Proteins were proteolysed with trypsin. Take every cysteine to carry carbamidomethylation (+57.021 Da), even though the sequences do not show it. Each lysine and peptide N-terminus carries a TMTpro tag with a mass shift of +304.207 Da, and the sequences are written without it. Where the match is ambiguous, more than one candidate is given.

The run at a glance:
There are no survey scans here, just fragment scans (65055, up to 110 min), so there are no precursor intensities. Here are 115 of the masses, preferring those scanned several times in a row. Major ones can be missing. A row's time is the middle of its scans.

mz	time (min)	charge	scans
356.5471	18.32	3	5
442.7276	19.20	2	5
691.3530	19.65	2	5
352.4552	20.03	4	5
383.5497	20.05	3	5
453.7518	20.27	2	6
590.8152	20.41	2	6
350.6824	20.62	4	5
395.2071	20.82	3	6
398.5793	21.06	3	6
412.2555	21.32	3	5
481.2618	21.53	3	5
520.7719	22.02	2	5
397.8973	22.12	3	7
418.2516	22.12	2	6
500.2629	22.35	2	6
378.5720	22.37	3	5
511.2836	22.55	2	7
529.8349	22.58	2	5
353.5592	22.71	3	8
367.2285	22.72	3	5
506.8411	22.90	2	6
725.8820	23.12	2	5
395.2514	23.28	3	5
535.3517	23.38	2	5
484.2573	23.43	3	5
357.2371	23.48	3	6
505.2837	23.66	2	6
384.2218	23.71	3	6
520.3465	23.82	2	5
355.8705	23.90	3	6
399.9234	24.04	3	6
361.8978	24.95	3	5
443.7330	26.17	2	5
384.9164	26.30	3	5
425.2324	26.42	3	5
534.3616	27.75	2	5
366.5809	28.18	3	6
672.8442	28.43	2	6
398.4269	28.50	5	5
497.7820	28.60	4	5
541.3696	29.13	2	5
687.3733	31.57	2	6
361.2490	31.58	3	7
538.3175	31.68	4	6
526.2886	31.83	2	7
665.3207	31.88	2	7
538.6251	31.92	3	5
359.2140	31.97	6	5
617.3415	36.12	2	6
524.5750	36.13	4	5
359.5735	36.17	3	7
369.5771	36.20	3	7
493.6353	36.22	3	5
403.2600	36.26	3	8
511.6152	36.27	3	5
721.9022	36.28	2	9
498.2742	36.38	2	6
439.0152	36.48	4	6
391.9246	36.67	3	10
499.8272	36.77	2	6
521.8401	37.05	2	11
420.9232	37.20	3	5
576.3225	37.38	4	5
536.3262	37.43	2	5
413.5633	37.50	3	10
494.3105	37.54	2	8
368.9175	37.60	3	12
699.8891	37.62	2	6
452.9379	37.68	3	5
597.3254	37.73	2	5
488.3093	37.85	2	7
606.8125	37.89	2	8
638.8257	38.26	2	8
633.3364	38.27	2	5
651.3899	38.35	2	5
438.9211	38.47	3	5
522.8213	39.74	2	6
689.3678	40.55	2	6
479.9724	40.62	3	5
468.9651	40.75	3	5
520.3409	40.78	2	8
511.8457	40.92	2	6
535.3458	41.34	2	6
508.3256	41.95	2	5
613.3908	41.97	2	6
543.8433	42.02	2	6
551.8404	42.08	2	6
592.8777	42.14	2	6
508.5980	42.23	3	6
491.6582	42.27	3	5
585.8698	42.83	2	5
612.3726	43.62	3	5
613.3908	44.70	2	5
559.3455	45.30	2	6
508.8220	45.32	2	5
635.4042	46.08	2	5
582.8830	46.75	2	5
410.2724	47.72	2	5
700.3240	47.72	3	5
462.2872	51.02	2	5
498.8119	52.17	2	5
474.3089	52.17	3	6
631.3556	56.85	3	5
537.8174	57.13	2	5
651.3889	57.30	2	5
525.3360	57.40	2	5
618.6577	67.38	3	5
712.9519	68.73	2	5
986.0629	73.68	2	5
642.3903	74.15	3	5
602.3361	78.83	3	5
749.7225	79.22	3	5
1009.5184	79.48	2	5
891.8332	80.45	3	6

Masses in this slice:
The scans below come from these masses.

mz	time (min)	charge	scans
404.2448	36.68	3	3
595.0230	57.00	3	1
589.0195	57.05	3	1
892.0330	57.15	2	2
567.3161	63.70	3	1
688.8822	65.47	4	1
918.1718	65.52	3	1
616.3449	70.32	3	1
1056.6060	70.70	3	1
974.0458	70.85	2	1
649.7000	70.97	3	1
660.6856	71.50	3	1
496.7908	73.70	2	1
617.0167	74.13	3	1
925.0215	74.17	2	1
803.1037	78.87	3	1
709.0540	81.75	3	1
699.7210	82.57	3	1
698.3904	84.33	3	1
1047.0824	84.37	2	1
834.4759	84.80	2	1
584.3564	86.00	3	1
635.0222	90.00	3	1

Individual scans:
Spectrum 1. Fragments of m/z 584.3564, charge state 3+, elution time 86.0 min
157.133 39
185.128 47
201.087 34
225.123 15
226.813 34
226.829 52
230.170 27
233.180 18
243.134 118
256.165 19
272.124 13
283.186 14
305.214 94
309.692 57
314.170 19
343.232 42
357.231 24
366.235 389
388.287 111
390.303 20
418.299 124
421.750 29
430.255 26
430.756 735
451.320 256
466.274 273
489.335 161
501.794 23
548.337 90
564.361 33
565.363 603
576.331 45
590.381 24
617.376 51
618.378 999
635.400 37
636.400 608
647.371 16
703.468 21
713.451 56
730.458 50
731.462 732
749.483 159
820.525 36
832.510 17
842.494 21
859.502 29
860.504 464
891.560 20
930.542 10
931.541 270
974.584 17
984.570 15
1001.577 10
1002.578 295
Interpreted peaks: 451.320 is y1 +K, 565.363 is y2 +N, 283.186 is y2^2, 636.400 is y3 +A, 749.483 is y4 +L, 820.525 is y5 +A, 891.560 is y6 +A, 418.299 is b1 +I, 489.335 is b2 +A, 618.378 is b3 +E, 731.462 is b4 +L, 860.504 is b5 +E, 931.541 is b6 +A, 1002.578 is b7 +A, 548.337 is y2-17, 501.794 is y7-18^2, 713.451 is b4-18, 842.494 is b5-18, 984.570 is b7-18, 390.303 is a1, 590.381 is a3, 703.468 is a4, 832.510 is a5, 974.584 is a7, 157.133 is int. AL-28, 185.128 is int. AL, 201.087 is int. AE, 225.123 is int. EL-18, 243.134 is int. EL, 256.165 is int. AAL, 272.124 is int. EAA, 314.170 is int. AEL, 305.214 is cleaved tag
Ranking:
- IAELEAALANK	very high, 99%

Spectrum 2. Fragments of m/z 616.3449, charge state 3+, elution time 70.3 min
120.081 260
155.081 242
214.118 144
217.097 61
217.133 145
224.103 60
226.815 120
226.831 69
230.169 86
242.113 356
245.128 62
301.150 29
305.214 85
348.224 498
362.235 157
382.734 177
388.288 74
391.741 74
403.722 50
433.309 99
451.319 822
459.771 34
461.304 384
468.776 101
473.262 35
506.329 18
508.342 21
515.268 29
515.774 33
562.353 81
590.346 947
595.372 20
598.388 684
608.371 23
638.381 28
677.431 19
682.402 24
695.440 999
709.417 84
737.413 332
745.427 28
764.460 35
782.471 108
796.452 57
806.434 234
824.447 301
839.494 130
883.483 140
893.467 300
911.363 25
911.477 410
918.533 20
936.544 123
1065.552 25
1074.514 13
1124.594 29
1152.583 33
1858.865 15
Interpreted peaks: 451.319 is y1 +K, 598.388 is y2 +F, 695.440 is y3 +P, 348.224 is y3^2, 782.471 is y4 +S, 391.741 is y4^2, 839.494 is y5 +G, 936.544 is y6 +P, 468.776 is y6^2, 362.235 is b1 +G, 461.304 is b2 +V, 590.346 is b3 +E, 737.413 is b4 +F, 824.447 is b5 +S, 911.477 is b6 +S, 1065.552 is b8 +PG, 1152.583 is b9 +S, 677.431 is y3-18, 764.460 is y4-18, 382.734 is y4-18^2, 918.533 is y6-18, 459.771 is y6-18^2, 806.434 is b5-18, 893.467 is b6-18, 433.309 is a2, 562.353 is a3, 709.417 is a4, 796.452 is a5, 883.483 is a6, 1124.594 is a9, 155.081 is int. PG, 217.133 is int. PF-28, 224.103 is int. SPG-18, 242.113 is int. SPG, 245.128 is int. PF, 120.081 is immonium F, 305.214 is cleaved tag
Ranking:
- GVEFSSPGSPFK	very high, 99%

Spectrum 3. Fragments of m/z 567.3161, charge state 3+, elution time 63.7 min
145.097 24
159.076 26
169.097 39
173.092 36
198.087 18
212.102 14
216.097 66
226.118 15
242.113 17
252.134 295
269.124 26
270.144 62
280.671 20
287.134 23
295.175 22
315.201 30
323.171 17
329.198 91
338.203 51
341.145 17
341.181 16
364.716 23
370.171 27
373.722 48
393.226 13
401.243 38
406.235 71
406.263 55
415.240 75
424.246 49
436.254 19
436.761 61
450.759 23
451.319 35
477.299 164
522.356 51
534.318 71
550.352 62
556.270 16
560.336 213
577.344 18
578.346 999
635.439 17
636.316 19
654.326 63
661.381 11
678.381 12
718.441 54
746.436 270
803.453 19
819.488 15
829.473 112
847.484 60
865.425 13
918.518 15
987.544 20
Interpreted peaks: 451.319 is y1 +K, 522.356 is y2 +A, 635.439 is y3 +L, 436.254 is b1 +M, 654.326 is b3 +MS, 865.425 is b5 +PN, 636.316 is b3-18
Ranking:
- MMSPNEALAK	high, 90%

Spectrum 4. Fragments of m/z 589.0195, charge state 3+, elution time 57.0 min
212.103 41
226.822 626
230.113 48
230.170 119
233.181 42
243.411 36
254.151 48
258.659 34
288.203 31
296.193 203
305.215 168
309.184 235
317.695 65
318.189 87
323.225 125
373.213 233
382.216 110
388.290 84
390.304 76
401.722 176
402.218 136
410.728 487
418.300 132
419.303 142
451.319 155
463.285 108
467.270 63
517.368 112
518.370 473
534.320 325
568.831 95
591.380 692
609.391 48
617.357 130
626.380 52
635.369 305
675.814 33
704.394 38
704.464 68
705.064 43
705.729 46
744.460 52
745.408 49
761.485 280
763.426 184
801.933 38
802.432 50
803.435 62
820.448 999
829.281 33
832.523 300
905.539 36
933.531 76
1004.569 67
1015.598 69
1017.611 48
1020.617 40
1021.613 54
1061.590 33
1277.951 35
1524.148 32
Interpreted peaks: 451.319 is y1 +K, 591.380 is y3 +GT[Dehydrated], 296.193 is y3^2, 704.464 is y4 +I, 761.485 is y5 +G, 832.523 is y6 +A, 463.285 is b2 +GT, 534.320 is b3 +A, 635.369 is b4 +T, 763.426 is b5 +Q, 820.448 is b6 +G, 933.531 is b7 +I, 1004.569 is b8 +A, 1061.590 is b9 +G, 744.460 is y5-17, 617.357 is b4-18, 802.432 is b6-18, 905.539 is a7, 212.103 is int. TQ-18, 230.113 is int. TQ, 254.151 is int. IGT[Dehydrated], 305.215 is cleaved tag
Ranking:
- GTATQGIAGIGT[Dehydrated]K	high, 85%

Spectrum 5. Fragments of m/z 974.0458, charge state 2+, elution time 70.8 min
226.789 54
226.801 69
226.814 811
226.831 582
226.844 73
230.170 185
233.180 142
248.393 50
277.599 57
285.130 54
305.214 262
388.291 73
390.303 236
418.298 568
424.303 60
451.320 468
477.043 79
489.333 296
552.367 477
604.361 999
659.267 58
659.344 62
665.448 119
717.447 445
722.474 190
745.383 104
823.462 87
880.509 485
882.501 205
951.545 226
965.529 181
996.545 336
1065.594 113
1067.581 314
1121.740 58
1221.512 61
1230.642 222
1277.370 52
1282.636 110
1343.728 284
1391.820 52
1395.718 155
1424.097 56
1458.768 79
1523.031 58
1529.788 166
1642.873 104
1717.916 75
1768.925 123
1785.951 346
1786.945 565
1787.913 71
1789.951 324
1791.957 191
Interpreted peaks: 451.320 is y1 +K, 552.367 is y2 +T, 665.448 is y3 +I, 722.474 is y4 +G, 882.501 is y5 +C, 996.545 is y6 +N, 1067.581 is y7 +A, 1230.642 is y8 +Y, 1343.728 is y9 +I, 1458.768 is y10 +D, 1529.788 is y11 +A, 418.298 is b1 +I, 489.333 is b2 +A, 604.361 is b3 +D, 717.447 is b4 +I, 880.509 is b5 +Y, 951.545 is b6 +A, 1065.594 is b7 +N, 1282.636 is b9 +CG, 1395.718 is b10 +I, 390.303 is a1, 965.529 is p-17^2, 305.214 is cleaved tag
Ranking:
- IADIYANCGITK	very high, 99%

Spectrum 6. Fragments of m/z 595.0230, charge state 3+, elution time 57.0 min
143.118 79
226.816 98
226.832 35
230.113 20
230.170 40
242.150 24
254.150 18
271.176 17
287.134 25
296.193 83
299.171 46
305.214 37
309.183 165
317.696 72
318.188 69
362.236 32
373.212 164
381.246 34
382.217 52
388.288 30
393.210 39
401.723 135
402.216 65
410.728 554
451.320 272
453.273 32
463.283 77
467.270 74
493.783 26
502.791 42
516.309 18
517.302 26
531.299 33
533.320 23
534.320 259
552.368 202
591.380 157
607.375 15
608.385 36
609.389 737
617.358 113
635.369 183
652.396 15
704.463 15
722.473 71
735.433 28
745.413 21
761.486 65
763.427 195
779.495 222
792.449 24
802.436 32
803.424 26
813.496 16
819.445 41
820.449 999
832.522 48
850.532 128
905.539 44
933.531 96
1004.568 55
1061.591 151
Compared with scan 4, this peptide measures about 18.01 Da heavier. The peaks in common include that scan's b3, b4, b5, b6, b7, b8, b9 and y1. Moved by the same mass: that scan's y3 to 609.389, y4 to 722.473, y5 to 779.495, y6 to 850.532.
Interpreted peaks: 451.320 is y1 +K, 552.368 is y2 +T, 609.389 is y3 +G, 722.473 is y4 +I, 779.495 is y5 +G, 850.532 is y6 +A, 362.236 is b1 +G, 463.283 is b2 +T, 534.320 is b3 +A, 635.369 is b4 +T, 763.427 is b5 +Q, 820.449 is b6 +G, 933.531 is b7 +I, 1004.568 is b8 +A, 1061.591 is b9 +G, 591.380 is y3-18, 296.193 is y3-18^2, 704.463 is y4-18, 761.486 is y5-18, 381.246 is y5-18^2, 832.522 is y6-18, 516.309 is b3-18, 617.358 is b4-18, 745.413 is b5-18, 802.436 is b6-18, 803.424 is b6-17, 607.375 is a4, 735.433 is a5, 792.449 is a6, 905.539 is a7, 230.113 is int. TQ, 242.150 is int. GIA, 287.134 is int. TQG, 299.171 is int. QGI, 305.214 is cleaved tag
Ranking:
- GTATQGIAGIGTK	very high, 99%

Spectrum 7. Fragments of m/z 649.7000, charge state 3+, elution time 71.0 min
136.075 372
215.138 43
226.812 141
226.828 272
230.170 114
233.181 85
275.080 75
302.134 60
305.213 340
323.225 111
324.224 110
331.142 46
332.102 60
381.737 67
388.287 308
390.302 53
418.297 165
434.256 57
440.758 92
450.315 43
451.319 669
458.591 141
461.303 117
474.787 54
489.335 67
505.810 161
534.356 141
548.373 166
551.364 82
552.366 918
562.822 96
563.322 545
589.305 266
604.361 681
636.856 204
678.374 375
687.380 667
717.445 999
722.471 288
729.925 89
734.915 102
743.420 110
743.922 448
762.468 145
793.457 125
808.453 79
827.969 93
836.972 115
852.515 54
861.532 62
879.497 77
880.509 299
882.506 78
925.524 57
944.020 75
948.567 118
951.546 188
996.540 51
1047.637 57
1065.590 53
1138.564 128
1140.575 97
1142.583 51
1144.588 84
Same neutral mass as scan 5, at another charge and at about the same time. Recurring here: that scan's b5, b6, b7, y1, y2, y4, y5 and y6.
Interpreted peaks: 451.319 is y1 +K, 552.366 is y2 +T, 722.471 is y4 +GI, 882.506 is y5 +C, 996.540 is y6 +N, 418.297 is b1 +I, 489.335 is b2 +A, 604.361 is b3 +D, 717.445 is b4 +I, 880.509 is b5 +Y, 951.546 is b6 +A, 1065.590 is b7 +N, 534.356 is y2-18, 324.224 is y3-18^2, 390.302 is a1, 852.515 is a5, 215.138 is int. IT, 275.080 is int. NC, 331.142 is int. CGI, 332.102 is int. NCG, 136.075 is immonium Y, 305.213 is cleaved tag
Ranking:
- IADIYANCGITK	very high, 99%

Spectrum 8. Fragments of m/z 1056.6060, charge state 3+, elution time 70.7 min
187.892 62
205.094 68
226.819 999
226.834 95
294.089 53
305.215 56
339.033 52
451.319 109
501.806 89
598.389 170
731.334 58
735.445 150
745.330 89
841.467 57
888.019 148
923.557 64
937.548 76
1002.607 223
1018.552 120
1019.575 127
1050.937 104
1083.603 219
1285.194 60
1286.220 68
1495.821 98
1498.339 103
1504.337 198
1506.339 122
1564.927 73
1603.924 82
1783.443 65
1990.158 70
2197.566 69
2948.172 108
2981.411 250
Interpreted peaks: 451.319 is y1 +K, 598.389 is y2 +F, 735.445 is y3 +H, 1002.607 is y6 +PGL, 501.806 is y6^2, 1603.924 is y11, 1018.552 is b6, 888.019 is b10^2, 937.548 is b11^2 +V, 1083.603 is b13^2 +YE, 1050.937 is p-17^3, 305.215 is cleaved tag
Ranking:
- VLRDDDNKPLVYEPGLHFK	high, 90%

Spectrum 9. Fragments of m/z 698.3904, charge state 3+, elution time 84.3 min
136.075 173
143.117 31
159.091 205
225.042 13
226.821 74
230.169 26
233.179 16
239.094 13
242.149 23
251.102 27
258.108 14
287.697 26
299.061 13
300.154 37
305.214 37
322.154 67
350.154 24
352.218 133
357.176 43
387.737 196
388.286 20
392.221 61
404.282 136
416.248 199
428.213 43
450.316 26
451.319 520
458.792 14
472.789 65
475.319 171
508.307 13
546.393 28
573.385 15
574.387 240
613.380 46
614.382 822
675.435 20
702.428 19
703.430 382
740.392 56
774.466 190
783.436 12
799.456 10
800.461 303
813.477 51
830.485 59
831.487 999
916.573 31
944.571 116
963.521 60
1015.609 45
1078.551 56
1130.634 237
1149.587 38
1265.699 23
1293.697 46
Interpreted peaks: 451.319 is y1 +K, 614.382 is y2 +Y, 800.461 is y3 +W, 963.521 is y4 +Y, 1078.551 is y5 +D, 1149.587 is y6 +A, 404.282 is b1 +V, 475.319 is b2 +A, 574.387 is b3 +V, 703.430 is b4 +E, 774.466 is b5 +A, 831.487 is b6 +G, 944.571 is b7 +I, 1015.609 is b8 +A, 1130.634 is b9 +D, 1293.697 is b10 +Y, 783.436 is y3-17, 392.221 is y3-17^2, 813.477 is b6-18, 546.393 is a3, 675.435 is a4, 916.573 is a7, 1265.699 is a10, 242.149 is int. AGI, 258.108 is int. EAG, 300.154 is int. AVE, 357.176 is int. VEAG, 136.075 is immonium Y, 159.091 is immonium W, 305.214 is cleaved tag
Ranking:
- VAVEAGIADYWYK	very high, 99%

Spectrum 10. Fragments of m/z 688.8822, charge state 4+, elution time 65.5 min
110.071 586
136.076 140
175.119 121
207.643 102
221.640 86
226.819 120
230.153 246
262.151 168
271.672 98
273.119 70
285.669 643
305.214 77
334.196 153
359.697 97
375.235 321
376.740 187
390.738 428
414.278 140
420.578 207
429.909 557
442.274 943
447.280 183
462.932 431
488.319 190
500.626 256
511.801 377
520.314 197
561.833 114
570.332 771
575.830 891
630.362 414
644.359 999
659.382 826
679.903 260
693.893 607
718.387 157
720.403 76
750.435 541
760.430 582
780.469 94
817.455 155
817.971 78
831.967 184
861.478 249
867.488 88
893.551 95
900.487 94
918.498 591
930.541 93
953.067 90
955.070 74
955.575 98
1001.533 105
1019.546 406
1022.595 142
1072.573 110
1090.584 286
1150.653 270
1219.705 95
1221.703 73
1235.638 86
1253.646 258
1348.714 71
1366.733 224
Interpreted peaks: 175.119 is y1 +R, 262.151 is y2 +S, 375.235 is y3 +I, 488.319 is y4 +L, 659.382 is y6 +GN, 760.430 is y7 +T, 861.478 is y8 +T, 918.498 is y9 +G, 1019.546 is y10 +T, 1090.584 is y11 +A, 1253.646 is y12 +Y, 1366.733 is y13 +L, 442.274 is b1 +H, 221.640 is b1^2, 570.332 is b2 +Q, 285.669 is b2^2, 334.196 is b3^2 +P, 780.469 is b4 +L, 390.738 is b4^2, 893.551 is b5 +L, 447.280 is b5^2, 1022.595 is b6 +E, 511.801 is b6^2, 1150.653 is b7 +Q, 575.830 is b7^2, 644.359 is b8^2 +H, 429.909 is b8^3, 693.893 is b9^2 +V, 462.932 is b9^3, 750.435 is b10^2 +L, 500.626 is b10^3, 831.967 is b11^2 +Y, 867.488 is b12^2 +A, 900.487 is y9-18, 1001.533 is y10-18, 1072.573 is y11-18, 1235.638 is y12-18, 1348.714 is y13-18, 414.278 is a1, 273.119 is int. TGN, 718.387 is int. PLLEQH, 110.071 is immonium H, 136.076 is immonium Y, 305.214 is cleaved tag
Ranking:
- HQPLLEQHVLYATGTTGNLISR	very high, 99%

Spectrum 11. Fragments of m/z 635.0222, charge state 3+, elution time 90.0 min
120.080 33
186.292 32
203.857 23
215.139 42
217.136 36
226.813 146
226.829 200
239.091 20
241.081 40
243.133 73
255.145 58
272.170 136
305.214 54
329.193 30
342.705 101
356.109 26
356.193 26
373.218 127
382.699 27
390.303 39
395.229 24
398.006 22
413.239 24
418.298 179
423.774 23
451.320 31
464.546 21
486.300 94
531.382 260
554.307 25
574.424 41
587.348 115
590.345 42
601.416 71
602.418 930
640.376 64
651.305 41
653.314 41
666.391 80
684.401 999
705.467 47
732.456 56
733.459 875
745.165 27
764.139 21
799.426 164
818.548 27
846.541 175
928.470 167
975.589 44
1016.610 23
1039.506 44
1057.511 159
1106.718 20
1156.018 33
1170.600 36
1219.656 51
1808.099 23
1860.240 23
Interpreted peaks: 272.170 is y2 +PR, 373.218 is y3 +T, 486.300 is y4 +L, 587.348 is y5 +T, 684.401 is y6 +P, 342.705 is y6^2, 799.426 is y7 +D, 928.470 is y8 +E, 1057.511 is y9 +E, 1170.600 is y10 +L, 418.298 is b1 +L, 531.382 is b2 +L, 602.418 is b3 +A, 733.459 is b4 +M, 846.541 is b5 +L, 975.589 is b6 +E, 1219.656 is b8 +ED, 255.145 is y2-17, 356.193 is y3-17, 666.391 is y6-18, 1039.506 is y9-18, 390.303 is a1, 574.424 is a3, 705.467 is a4, 818.548 is a5, 215.139 is int. TL, 243.133 is int. LE, 413.239 is int. PTLT, 305.214 is cleaved tag
Ranking:
- LLAMLEEDPTLTPR	very high, 99%

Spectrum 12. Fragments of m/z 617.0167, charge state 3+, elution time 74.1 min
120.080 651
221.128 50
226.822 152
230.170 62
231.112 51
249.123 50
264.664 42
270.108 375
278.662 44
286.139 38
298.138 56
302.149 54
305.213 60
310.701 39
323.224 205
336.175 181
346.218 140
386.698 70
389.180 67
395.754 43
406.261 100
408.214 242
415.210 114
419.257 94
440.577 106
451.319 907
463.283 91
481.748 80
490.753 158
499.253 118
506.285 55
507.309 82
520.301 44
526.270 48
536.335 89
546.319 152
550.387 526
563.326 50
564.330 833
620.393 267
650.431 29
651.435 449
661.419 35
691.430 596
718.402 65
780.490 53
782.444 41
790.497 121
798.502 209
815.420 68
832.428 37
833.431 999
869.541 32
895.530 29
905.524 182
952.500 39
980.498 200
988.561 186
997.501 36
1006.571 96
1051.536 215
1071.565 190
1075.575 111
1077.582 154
Interpreted peaks: 451.319 is y1 +K, 550.387 is y2 +V, 651.435 is y3 +T, 798.502 is y4 +F, 869.541 is y5 +A, 406.261 is b1 +T, 463.283 is b2 +G, 564.330 is b3 +T, 718.402 is b5 +PG, 833.431 is b6 +D, 980.498 is b7 +F, 1051.536 is b8 +A, 780.490 is y4-18, 546.319 is b3-18, 815.420 is b6-18, 536.335 is a3, 952.500 is a7, 221.128 is int. FT-28, 231.112 is int. FT-18, 249.123 is int. FT, 270.108 is int. PGD, 120.080 is immonium F, 305.213 is cleaved tag
Ranking:
- TGTPGDFAFTVK	very high, 99%

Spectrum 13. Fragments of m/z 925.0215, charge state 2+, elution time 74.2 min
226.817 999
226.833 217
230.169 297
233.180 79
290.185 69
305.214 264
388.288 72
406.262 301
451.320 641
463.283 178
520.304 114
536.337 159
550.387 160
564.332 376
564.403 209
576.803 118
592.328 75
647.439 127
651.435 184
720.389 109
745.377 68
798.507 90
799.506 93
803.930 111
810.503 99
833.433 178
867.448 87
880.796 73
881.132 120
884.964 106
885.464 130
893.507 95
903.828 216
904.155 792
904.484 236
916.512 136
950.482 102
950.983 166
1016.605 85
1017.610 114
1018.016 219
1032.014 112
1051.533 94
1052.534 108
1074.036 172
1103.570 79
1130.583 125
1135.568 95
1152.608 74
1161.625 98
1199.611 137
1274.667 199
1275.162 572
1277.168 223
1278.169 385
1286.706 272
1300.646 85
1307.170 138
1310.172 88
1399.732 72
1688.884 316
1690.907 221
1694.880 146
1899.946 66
The same neutral mass as scan 12, at another charge and at about the same time. Shared peaks include that scan's b2, b3, b6, b8, y1, y2, y3 and y4.
Interpreted peaks: 451.320 is y1 +K, 550.387 is y2 +V, 651.435 is y3 +T, 798.507 is y4 +F, 1016.605 is y6 +FA, 406.262 is b1 +T, 463.283 is b2 +G, 564.332 is b3 +T, 833.433 is b6 +PGD, 1051.533 is b8 +FA, 536.337 is a3, 916.512 is p-17^2, 305.214 is cleaved tag, 799.506 is y4 iso1, 1052.534 is b8 iso1
Ranking:
- TGTPGDFAFTVK	very high, 99%
Probable co-eluting peptide: TGEQFERPVTVGYMYM[Oxidation]LK [z=3] - 564.403 is y2, 592.328 is b3, 720.389 is b4, 867.448 is b5, 1899.946 is b14

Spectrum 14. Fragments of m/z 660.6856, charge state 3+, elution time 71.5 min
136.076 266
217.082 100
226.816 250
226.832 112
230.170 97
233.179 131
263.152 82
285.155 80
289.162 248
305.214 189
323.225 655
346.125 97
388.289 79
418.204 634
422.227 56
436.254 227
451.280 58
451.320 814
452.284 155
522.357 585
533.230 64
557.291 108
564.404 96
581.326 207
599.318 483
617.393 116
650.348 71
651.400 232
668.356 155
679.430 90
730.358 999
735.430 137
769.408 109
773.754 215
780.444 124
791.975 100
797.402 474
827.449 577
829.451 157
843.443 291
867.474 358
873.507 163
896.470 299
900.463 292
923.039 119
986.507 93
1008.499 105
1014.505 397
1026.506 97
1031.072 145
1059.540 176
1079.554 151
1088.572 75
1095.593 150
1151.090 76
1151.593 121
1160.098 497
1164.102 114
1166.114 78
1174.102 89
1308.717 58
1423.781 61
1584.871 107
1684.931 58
Interpreted peaks: 451.320 is y1 +K, 522.357 is y2 +A, 651.400 is y3 +E, 780.444 is y4 +E, 867.474 is y5 +S, 436.254 is b1 +M, 599.318 is b2 +Y, 730.358 is b3 +M, 843.443 is b4 +I, 900.463 is b5 +G, 1014.505 is b6 +N, 986.507 is a6, 285.155 is int. IGN, 346.125 is int. SEE, 136.076 is immonium Y, 305.214 is cleaved tag
Ranking:
- MYMIGNVSEEAK	very high, 99%

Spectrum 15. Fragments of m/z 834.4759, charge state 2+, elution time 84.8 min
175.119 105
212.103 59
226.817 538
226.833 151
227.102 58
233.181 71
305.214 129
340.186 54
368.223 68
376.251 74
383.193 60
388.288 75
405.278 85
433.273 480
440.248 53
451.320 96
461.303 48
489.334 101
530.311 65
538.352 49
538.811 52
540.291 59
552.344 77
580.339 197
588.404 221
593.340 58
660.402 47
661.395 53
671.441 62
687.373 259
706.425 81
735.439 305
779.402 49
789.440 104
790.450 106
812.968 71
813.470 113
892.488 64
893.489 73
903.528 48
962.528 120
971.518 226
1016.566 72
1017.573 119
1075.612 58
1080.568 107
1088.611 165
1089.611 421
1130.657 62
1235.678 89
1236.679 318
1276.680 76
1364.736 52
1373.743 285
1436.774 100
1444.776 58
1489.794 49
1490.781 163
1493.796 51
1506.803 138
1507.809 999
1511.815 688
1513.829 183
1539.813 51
Interpreted peaks: 175.119 is y1 +R, 593.340 is y5, 706.425 is y6 +I, 892.488 is y8 +GE, 1088.611 is y10 +PV, 1235.678 is y11 +F, 433.273 is b1 +Q, 580.339 is b2 +F, 962.528 is b6, 1075.612 is b7 +I, 405.278 is a1, 552.344 is a2, 305.214 is cleaved tag, 893.489 is y8 iso1
Ranking:
- QFPVGEIYALAR	very high, 99%

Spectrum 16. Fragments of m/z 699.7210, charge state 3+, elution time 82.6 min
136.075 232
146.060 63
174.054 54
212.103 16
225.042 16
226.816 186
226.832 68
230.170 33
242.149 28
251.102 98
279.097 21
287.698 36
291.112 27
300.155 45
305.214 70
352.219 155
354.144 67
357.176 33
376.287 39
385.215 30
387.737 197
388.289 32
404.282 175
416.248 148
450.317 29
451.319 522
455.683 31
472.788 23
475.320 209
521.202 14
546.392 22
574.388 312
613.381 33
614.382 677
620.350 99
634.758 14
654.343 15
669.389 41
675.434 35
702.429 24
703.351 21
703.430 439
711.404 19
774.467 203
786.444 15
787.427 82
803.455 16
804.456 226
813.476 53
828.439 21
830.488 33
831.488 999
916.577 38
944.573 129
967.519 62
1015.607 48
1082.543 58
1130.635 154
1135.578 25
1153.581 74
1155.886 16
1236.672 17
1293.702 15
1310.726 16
Compared with scan 9, the neutral mass is about 3.99 Da heavier. Recurring here: scan 9's b5, b6, b7, b8, b9, b10, y1 and y2. Moved by the same mass: scan 9's y3 to 804.456, y4 to 967.519, y5 to 1082.543, y6 to 1153.581.
Interpreted peaks: 451.319 is y1 +K, 614.382 is y2 +Y, 804.456 is y3 +W[Trp->Kynurenin], 967.519 is y4 +Y, 1082.543 is y5 +D, 1153.581 is y6 +A, 404.282 is b1 +V, 475.320 is b2 +A, 574.388 is b3 +V, 703.430 is b4 +E, 774.467 is b5 +A, 831.488 is b6 +G, 944.573 is b7 +I, 1015.607 is b8 +A, 1130.635 is b9 +D, 1293.702 is b10 +Y, 786.444 is y3-18, 787.427 is y3-17, 1135.578 is y6-18, 813.476 is b6-18, 376.287 is a1, 546.392 is a3, 675.434 is a4, 916.577 is a7, 242.149 is int. AGI, 251.102 is int. DY-28, 279.097 is int. DY, 300.155 is int. AVE, 354.144 is int. YW[Trp->Kynurenin], 357.176 is int. VEAG, 136.075 is immonium Y, 305.214 is cleaved tag
Ranking:
- VAVEAGIADYW[Trp->Kynurenin]YK	high, 90%

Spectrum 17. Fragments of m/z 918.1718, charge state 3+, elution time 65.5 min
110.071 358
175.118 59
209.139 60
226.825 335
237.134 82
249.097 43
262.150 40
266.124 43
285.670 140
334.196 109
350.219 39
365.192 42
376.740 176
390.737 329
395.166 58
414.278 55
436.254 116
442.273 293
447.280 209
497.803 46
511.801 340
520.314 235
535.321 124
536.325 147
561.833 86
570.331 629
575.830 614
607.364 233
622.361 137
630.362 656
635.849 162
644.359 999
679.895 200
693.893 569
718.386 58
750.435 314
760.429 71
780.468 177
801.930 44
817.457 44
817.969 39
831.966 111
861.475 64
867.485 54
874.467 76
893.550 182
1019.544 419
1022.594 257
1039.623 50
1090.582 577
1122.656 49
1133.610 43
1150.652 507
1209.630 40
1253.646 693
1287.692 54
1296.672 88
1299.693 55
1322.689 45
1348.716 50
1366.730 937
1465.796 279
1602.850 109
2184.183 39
The same neutral mass as scan 10, at another charge and at about the same time. Recurring here: scan 10's y1, y2, y7, y8, y10, y11, y12 and y13.
Interpreted peaks: 175.118 is y1 +R, 262.150 is y2 +S, 760.429 is y7, 861.475 is y8 +T, 1019.544 is y10 +TG, 1090.582 is y11 +A, 1253.646 is y12 +Y, 1366.730 is y13 +L, 1465.796 is y14 +V, 1602.850 is y15 +H, 801.930 is y15^2, 442.273 is b1 +H, 570.331 is b2 +Q, 285.670 is b2^2, 334.196 is b3^2 +P, 780.468 is b4 +L, 390.737 is b4^2, 893.550 is b5 +L, 447.280 is b5^2, 1022.594 is b6 +E, 511.801 is b6^2, 1150.652 is b7 +Q, 575.830 is b7^2, 644.359 is b8^2 +H, 693.893 is b9^2 +V, 750.435 is b10^2 +L, 831.966 is b11^2 +Y, 867.485 is b12^2 +A, 1348.716 is y13-18, 635.849 is b8-17^2, 414.278 is a1, 1122.656 is a7, 209.139 is int. HV-28, 237.134 is int. HV, 266.124 is int. QH, 350.219 is int. HVL, 365.192 is int. QHV, 395.166 is int. EQH, 718.386 is int. PLLEQH, 110.071 is immonium H
Ranking:
- HQPLLEQHVLYATGTTGNLISR	very high, 99%

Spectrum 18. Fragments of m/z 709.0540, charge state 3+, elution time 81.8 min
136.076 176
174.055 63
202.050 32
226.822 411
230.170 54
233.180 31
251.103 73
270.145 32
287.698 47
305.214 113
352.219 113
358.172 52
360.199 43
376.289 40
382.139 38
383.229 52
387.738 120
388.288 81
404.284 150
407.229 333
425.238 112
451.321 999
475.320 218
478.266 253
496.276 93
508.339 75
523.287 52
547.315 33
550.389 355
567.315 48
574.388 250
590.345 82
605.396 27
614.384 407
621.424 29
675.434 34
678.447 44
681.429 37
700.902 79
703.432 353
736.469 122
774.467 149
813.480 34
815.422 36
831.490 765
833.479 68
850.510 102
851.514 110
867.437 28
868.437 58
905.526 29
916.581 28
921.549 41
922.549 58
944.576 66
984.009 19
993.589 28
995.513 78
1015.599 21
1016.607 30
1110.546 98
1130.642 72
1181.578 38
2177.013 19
Relative to scan 9, the neutral mass is about 31.99 Da heavier. The peaks in common include scan 9's b3, b4, b5, b6, b7, b9, y1 and y2. Shifted by that mass: that scan's y4 to 995.513, y5 to 1110.546, y6 to 1181.578.
Interpreted peaks: 451.321 is y1 +K, 614.384 is y2 +Y, 995.513 is y4 +YW[Dioxidation], 1110.546 is y5 +D, 1181.578 is y6 +A, 404.284 is b1 +V, 475.320 is b2 +A, 574.388 is b3 +V, 703.432 is b4 +E, 774.467 is b5 +A, 831.490 is b6 +G, 944.576 is b7 +I, 1130.642 is b9 +AD, 815.422 is y3-17, 813.480 is b6-18, 376.289 is a1, 675.434 is a4, 916.581 is a7, 382.139 is int. YW[Dioxidation], 136.076 is immonium Y, 305.214 is cleaved tag
Ranking:
- VAVEAGIADYW[Dioxidation]YK	high, 90%

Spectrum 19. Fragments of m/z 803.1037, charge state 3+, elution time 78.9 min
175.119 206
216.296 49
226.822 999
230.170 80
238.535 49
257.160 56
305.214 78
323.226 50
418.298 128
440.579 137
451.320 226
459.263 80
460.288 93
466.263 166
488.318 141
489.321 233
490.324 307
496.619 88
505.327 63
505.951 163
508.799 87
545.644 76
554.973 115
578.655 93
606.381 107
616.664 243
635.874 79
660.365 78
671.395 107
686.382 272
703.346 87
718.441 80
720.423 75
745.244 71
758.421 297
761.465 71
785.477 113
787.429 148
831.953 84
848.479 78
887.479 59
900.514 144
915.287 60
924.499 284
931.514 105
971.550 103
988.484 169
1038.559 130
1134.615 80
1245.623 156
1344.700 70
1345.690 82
Interpreted peaks: 175.119 is y1 +R, 703.346 is y5, 988.484 is y8 +GLD, 1245.623 is y11 +GSL, 1344.700 is y12 +V, 418.298 is b1 +I, 505.327 is b2 +S, 606.381 is b3 +T, 720.423 is b4 +N, 848.479 is b5 +Q, 931.514 is b6-18, 305.214 is cleaved tag
Ranking:
- ISTNQTIVGSLGLDYHLDR via the M+1 peak	very high, 99%

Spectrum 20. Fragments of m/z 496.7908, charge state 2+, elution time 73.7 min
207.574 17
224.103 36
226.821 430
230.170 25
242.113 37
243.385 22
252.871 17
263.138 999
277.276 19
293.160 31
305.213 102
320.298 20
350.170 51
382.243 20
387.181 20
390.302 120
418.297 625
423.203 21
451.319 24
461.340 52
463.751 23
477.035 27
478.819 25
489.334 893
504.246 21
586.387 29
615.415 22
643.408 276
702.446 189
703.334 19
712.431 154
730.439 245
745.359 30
Interpreted peaks: 263.138 is y2 +PF, 350.170 is y3 +S, 504.246 is y5 +PG, 418.297 is b1 +L, 489.334 is b2 +A, 586.387 is b3 +P, 643.408 is b4 +G, 730.439 is b5 +S, 712.431 is b5-18, 390.302 is a1, 461.340 is a2, 615.415 is a4, 702.446 is a5, 224.103 is int. PGS-18, 242.113 is int. PGS, 305.213 is cleaved tag
Ranking:
- LAPGSPF	high, 95%

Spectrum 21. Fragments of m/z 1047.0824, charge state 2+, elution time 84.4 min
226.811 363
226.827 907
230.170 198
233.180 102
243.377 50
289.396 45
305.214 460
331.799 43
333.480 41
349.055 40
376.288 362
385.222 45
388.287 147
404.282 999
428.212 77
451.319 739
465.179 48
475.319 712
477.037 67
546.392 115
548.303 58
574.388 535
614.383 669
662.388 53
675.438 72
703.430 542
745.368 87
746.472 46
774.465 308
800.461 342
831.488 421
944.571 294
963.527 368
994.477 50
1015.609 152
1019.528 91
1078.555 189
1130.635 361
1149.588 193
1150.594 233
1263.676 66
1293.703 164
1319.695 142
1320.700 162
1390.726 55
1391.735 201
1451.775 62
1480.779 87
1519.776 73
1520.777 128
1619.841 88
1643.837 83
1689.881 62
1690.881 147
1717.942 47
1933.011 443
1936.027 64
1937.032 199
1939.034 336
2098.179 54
The same neutral mass as scan 9, in a different charge state and at about the same time. The peaks in common include scan 9's b9, b10, y1, y2, y3, y4, y5 and y6.
Interpreted peaks: 451.319 is y1 +K, 614.383 is y2 +Y, 800.461 is y3 +W, 963.527 is y4 +Y, 1078.555 is y5 +D, 1149.588 is y6 +A, 1319.695 is y8 +GI, 1390.726 is y9 +A, 1519.776 is y10 +E, 1689.881 is y12 +AV, 404.282 is b1 +V, 475.319 is b2 +A, 574.388 is b3 +V, 703.430 is b4 +E, 774.465 is b5 +A, 831.488 is b6 +G, 944.571 is b7 +I, 1015.609 is b8 +A, 1130.635 is b9 +D, 1293.703 is b10 +Y, 376.288 is a1, 546.392 is a3, 675.438 is a4, 746.472 is a5, 465.179 is int. DYW, 305.214 is cleaved tag, 1150.594 is y6 iso1, 1320.700 is y8 iso1, 1520.777 is y10 iso1
Ranking:
- VAVEAGIADYWYK	very high, 99%

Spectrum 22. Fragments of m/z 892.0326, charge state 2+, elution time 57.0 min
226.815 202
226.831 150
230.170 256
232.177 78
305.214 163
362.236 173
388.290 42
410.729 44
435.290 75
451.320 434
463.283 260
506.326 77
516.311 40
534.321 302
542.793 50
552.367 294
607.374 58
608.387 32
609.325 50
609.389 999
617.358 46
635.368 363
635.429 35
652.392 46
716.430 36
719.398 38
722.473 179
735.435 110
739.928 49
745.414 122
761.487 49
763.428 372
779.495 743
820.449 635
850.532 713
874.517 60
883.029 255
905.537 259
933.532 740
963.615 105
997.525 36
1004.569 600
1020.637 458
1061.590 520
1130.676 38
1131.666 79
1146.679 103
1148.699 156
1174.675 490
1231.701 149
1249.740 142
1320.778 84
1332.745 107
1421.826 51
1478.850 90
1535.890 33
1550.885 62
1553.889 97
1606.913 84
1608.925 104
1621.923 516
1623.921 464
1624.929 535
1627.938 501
The same neutral mass as scan 6, at another charge and at about the same time. The peaks in common include scan 6's b8, b9, y1, y2, y3, y4, y5 and y6.
Interpreted peaks: 451.320 is y1 +K, 552.367 is y2 +T, 609.389 is y3 +G, 722.473 is y4 +I, 779.495 is y5 +G, 850.532 is y6 +A, 963.615 is y7 +I, 1020.637 is y8 +G, 1148.699 is y9 +Q, 1249.740 is y10 +T, 1320.778 is y11 +A, 1421.826 is y12 +T, 362.236 is b1 +G, 463.283 is b2 +T, 534.321 is b3 +A, 635.368 is b4 +T, 763.428 is b5 +Q, 820.449 is b6 +G, 933.532 is b7 +I, 1004.569 is b8 +A, 1061.590 is b9 +G, 1174.675 is b10 +I, 1231.701 is b11 +G, 1332.745 is b12 +T, 761.487 is y5-18, 1130.676 is y9-18, 1131.666 is y9-17, 516.311 is b3-18, 617.358 is b4-18, 745.414 is b5-18, 435.290 is a2, 506.326 is a3, 607.374 is a4, 735.435 is a5, 905.537 is a7, 1146.679 is a10, 883.029 is p-18^2, 305.214 is cleaved tag
Ranking:
- GTATQGIAGIGTK	very high, 99%

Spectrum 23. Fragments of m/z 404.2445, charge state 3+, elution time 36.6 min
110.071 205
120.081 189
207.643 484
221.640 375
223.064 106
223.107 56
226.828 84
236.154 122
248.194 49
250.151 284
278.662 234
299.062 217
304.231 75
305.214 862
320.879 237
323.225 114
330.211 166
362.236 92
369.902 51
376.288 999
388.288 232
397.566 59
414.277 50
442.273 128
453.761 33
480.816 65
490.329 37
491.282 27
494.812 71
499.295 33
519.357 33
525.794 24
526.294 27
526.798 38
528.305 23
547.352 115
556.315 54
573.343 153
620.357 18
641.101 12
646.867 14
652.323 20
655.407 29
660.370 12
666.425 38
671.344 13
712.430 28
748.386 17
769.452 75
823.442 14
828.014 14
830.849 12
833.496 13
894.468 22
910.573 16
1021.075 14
Interpreted peaks: none
Ranking: unidentified

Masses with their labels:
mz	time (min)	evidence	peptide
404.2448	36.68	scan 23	unknown
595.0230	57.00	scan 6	GTATQGIAGIGTK
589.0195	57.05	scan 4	GTATQGIAGIGT[Dehydrated]K
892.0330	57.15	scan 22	GTATQGIAGIGTK
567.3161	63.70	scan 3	MMSPNEALAK
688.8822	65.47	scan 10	HQPLLEQHVLYATGTTGNLISR
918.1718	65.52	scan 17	HQPLLEQHVLYATGTTGNLISR
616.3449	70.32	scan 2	GVEFSSPGSPFK
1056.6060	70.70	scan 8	VLRDDDNKPLVYEPGLHFK
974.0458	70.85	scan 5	IADIYANCGITK
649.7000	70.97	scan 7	IADIYANCGITK
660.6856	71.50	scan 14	MYMIGNVSEEAK
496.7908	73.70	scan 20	LAPGSPF
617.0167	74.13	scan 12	TGTPGDFAFTVK
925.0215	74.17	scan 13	TGTPGDFAFTVK
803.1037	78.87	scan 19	ISTNQTIVGSLGLDYHLDR via the M+1 peak
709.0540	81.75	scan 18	VAVEAGIADYW[Dioxidation]YK
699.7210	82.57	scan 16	VAVEAGIADYW[Trp->Kynurenin]YK
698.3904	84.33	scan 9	VAVEAGIADYWYK
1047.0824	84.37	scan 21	VAVEAGIADYWYK
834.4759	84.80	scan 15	QFPVGEIYALAR
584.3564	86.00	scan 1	IAELEAALANK
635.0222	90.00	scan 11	LLAMLEEDPTLTPR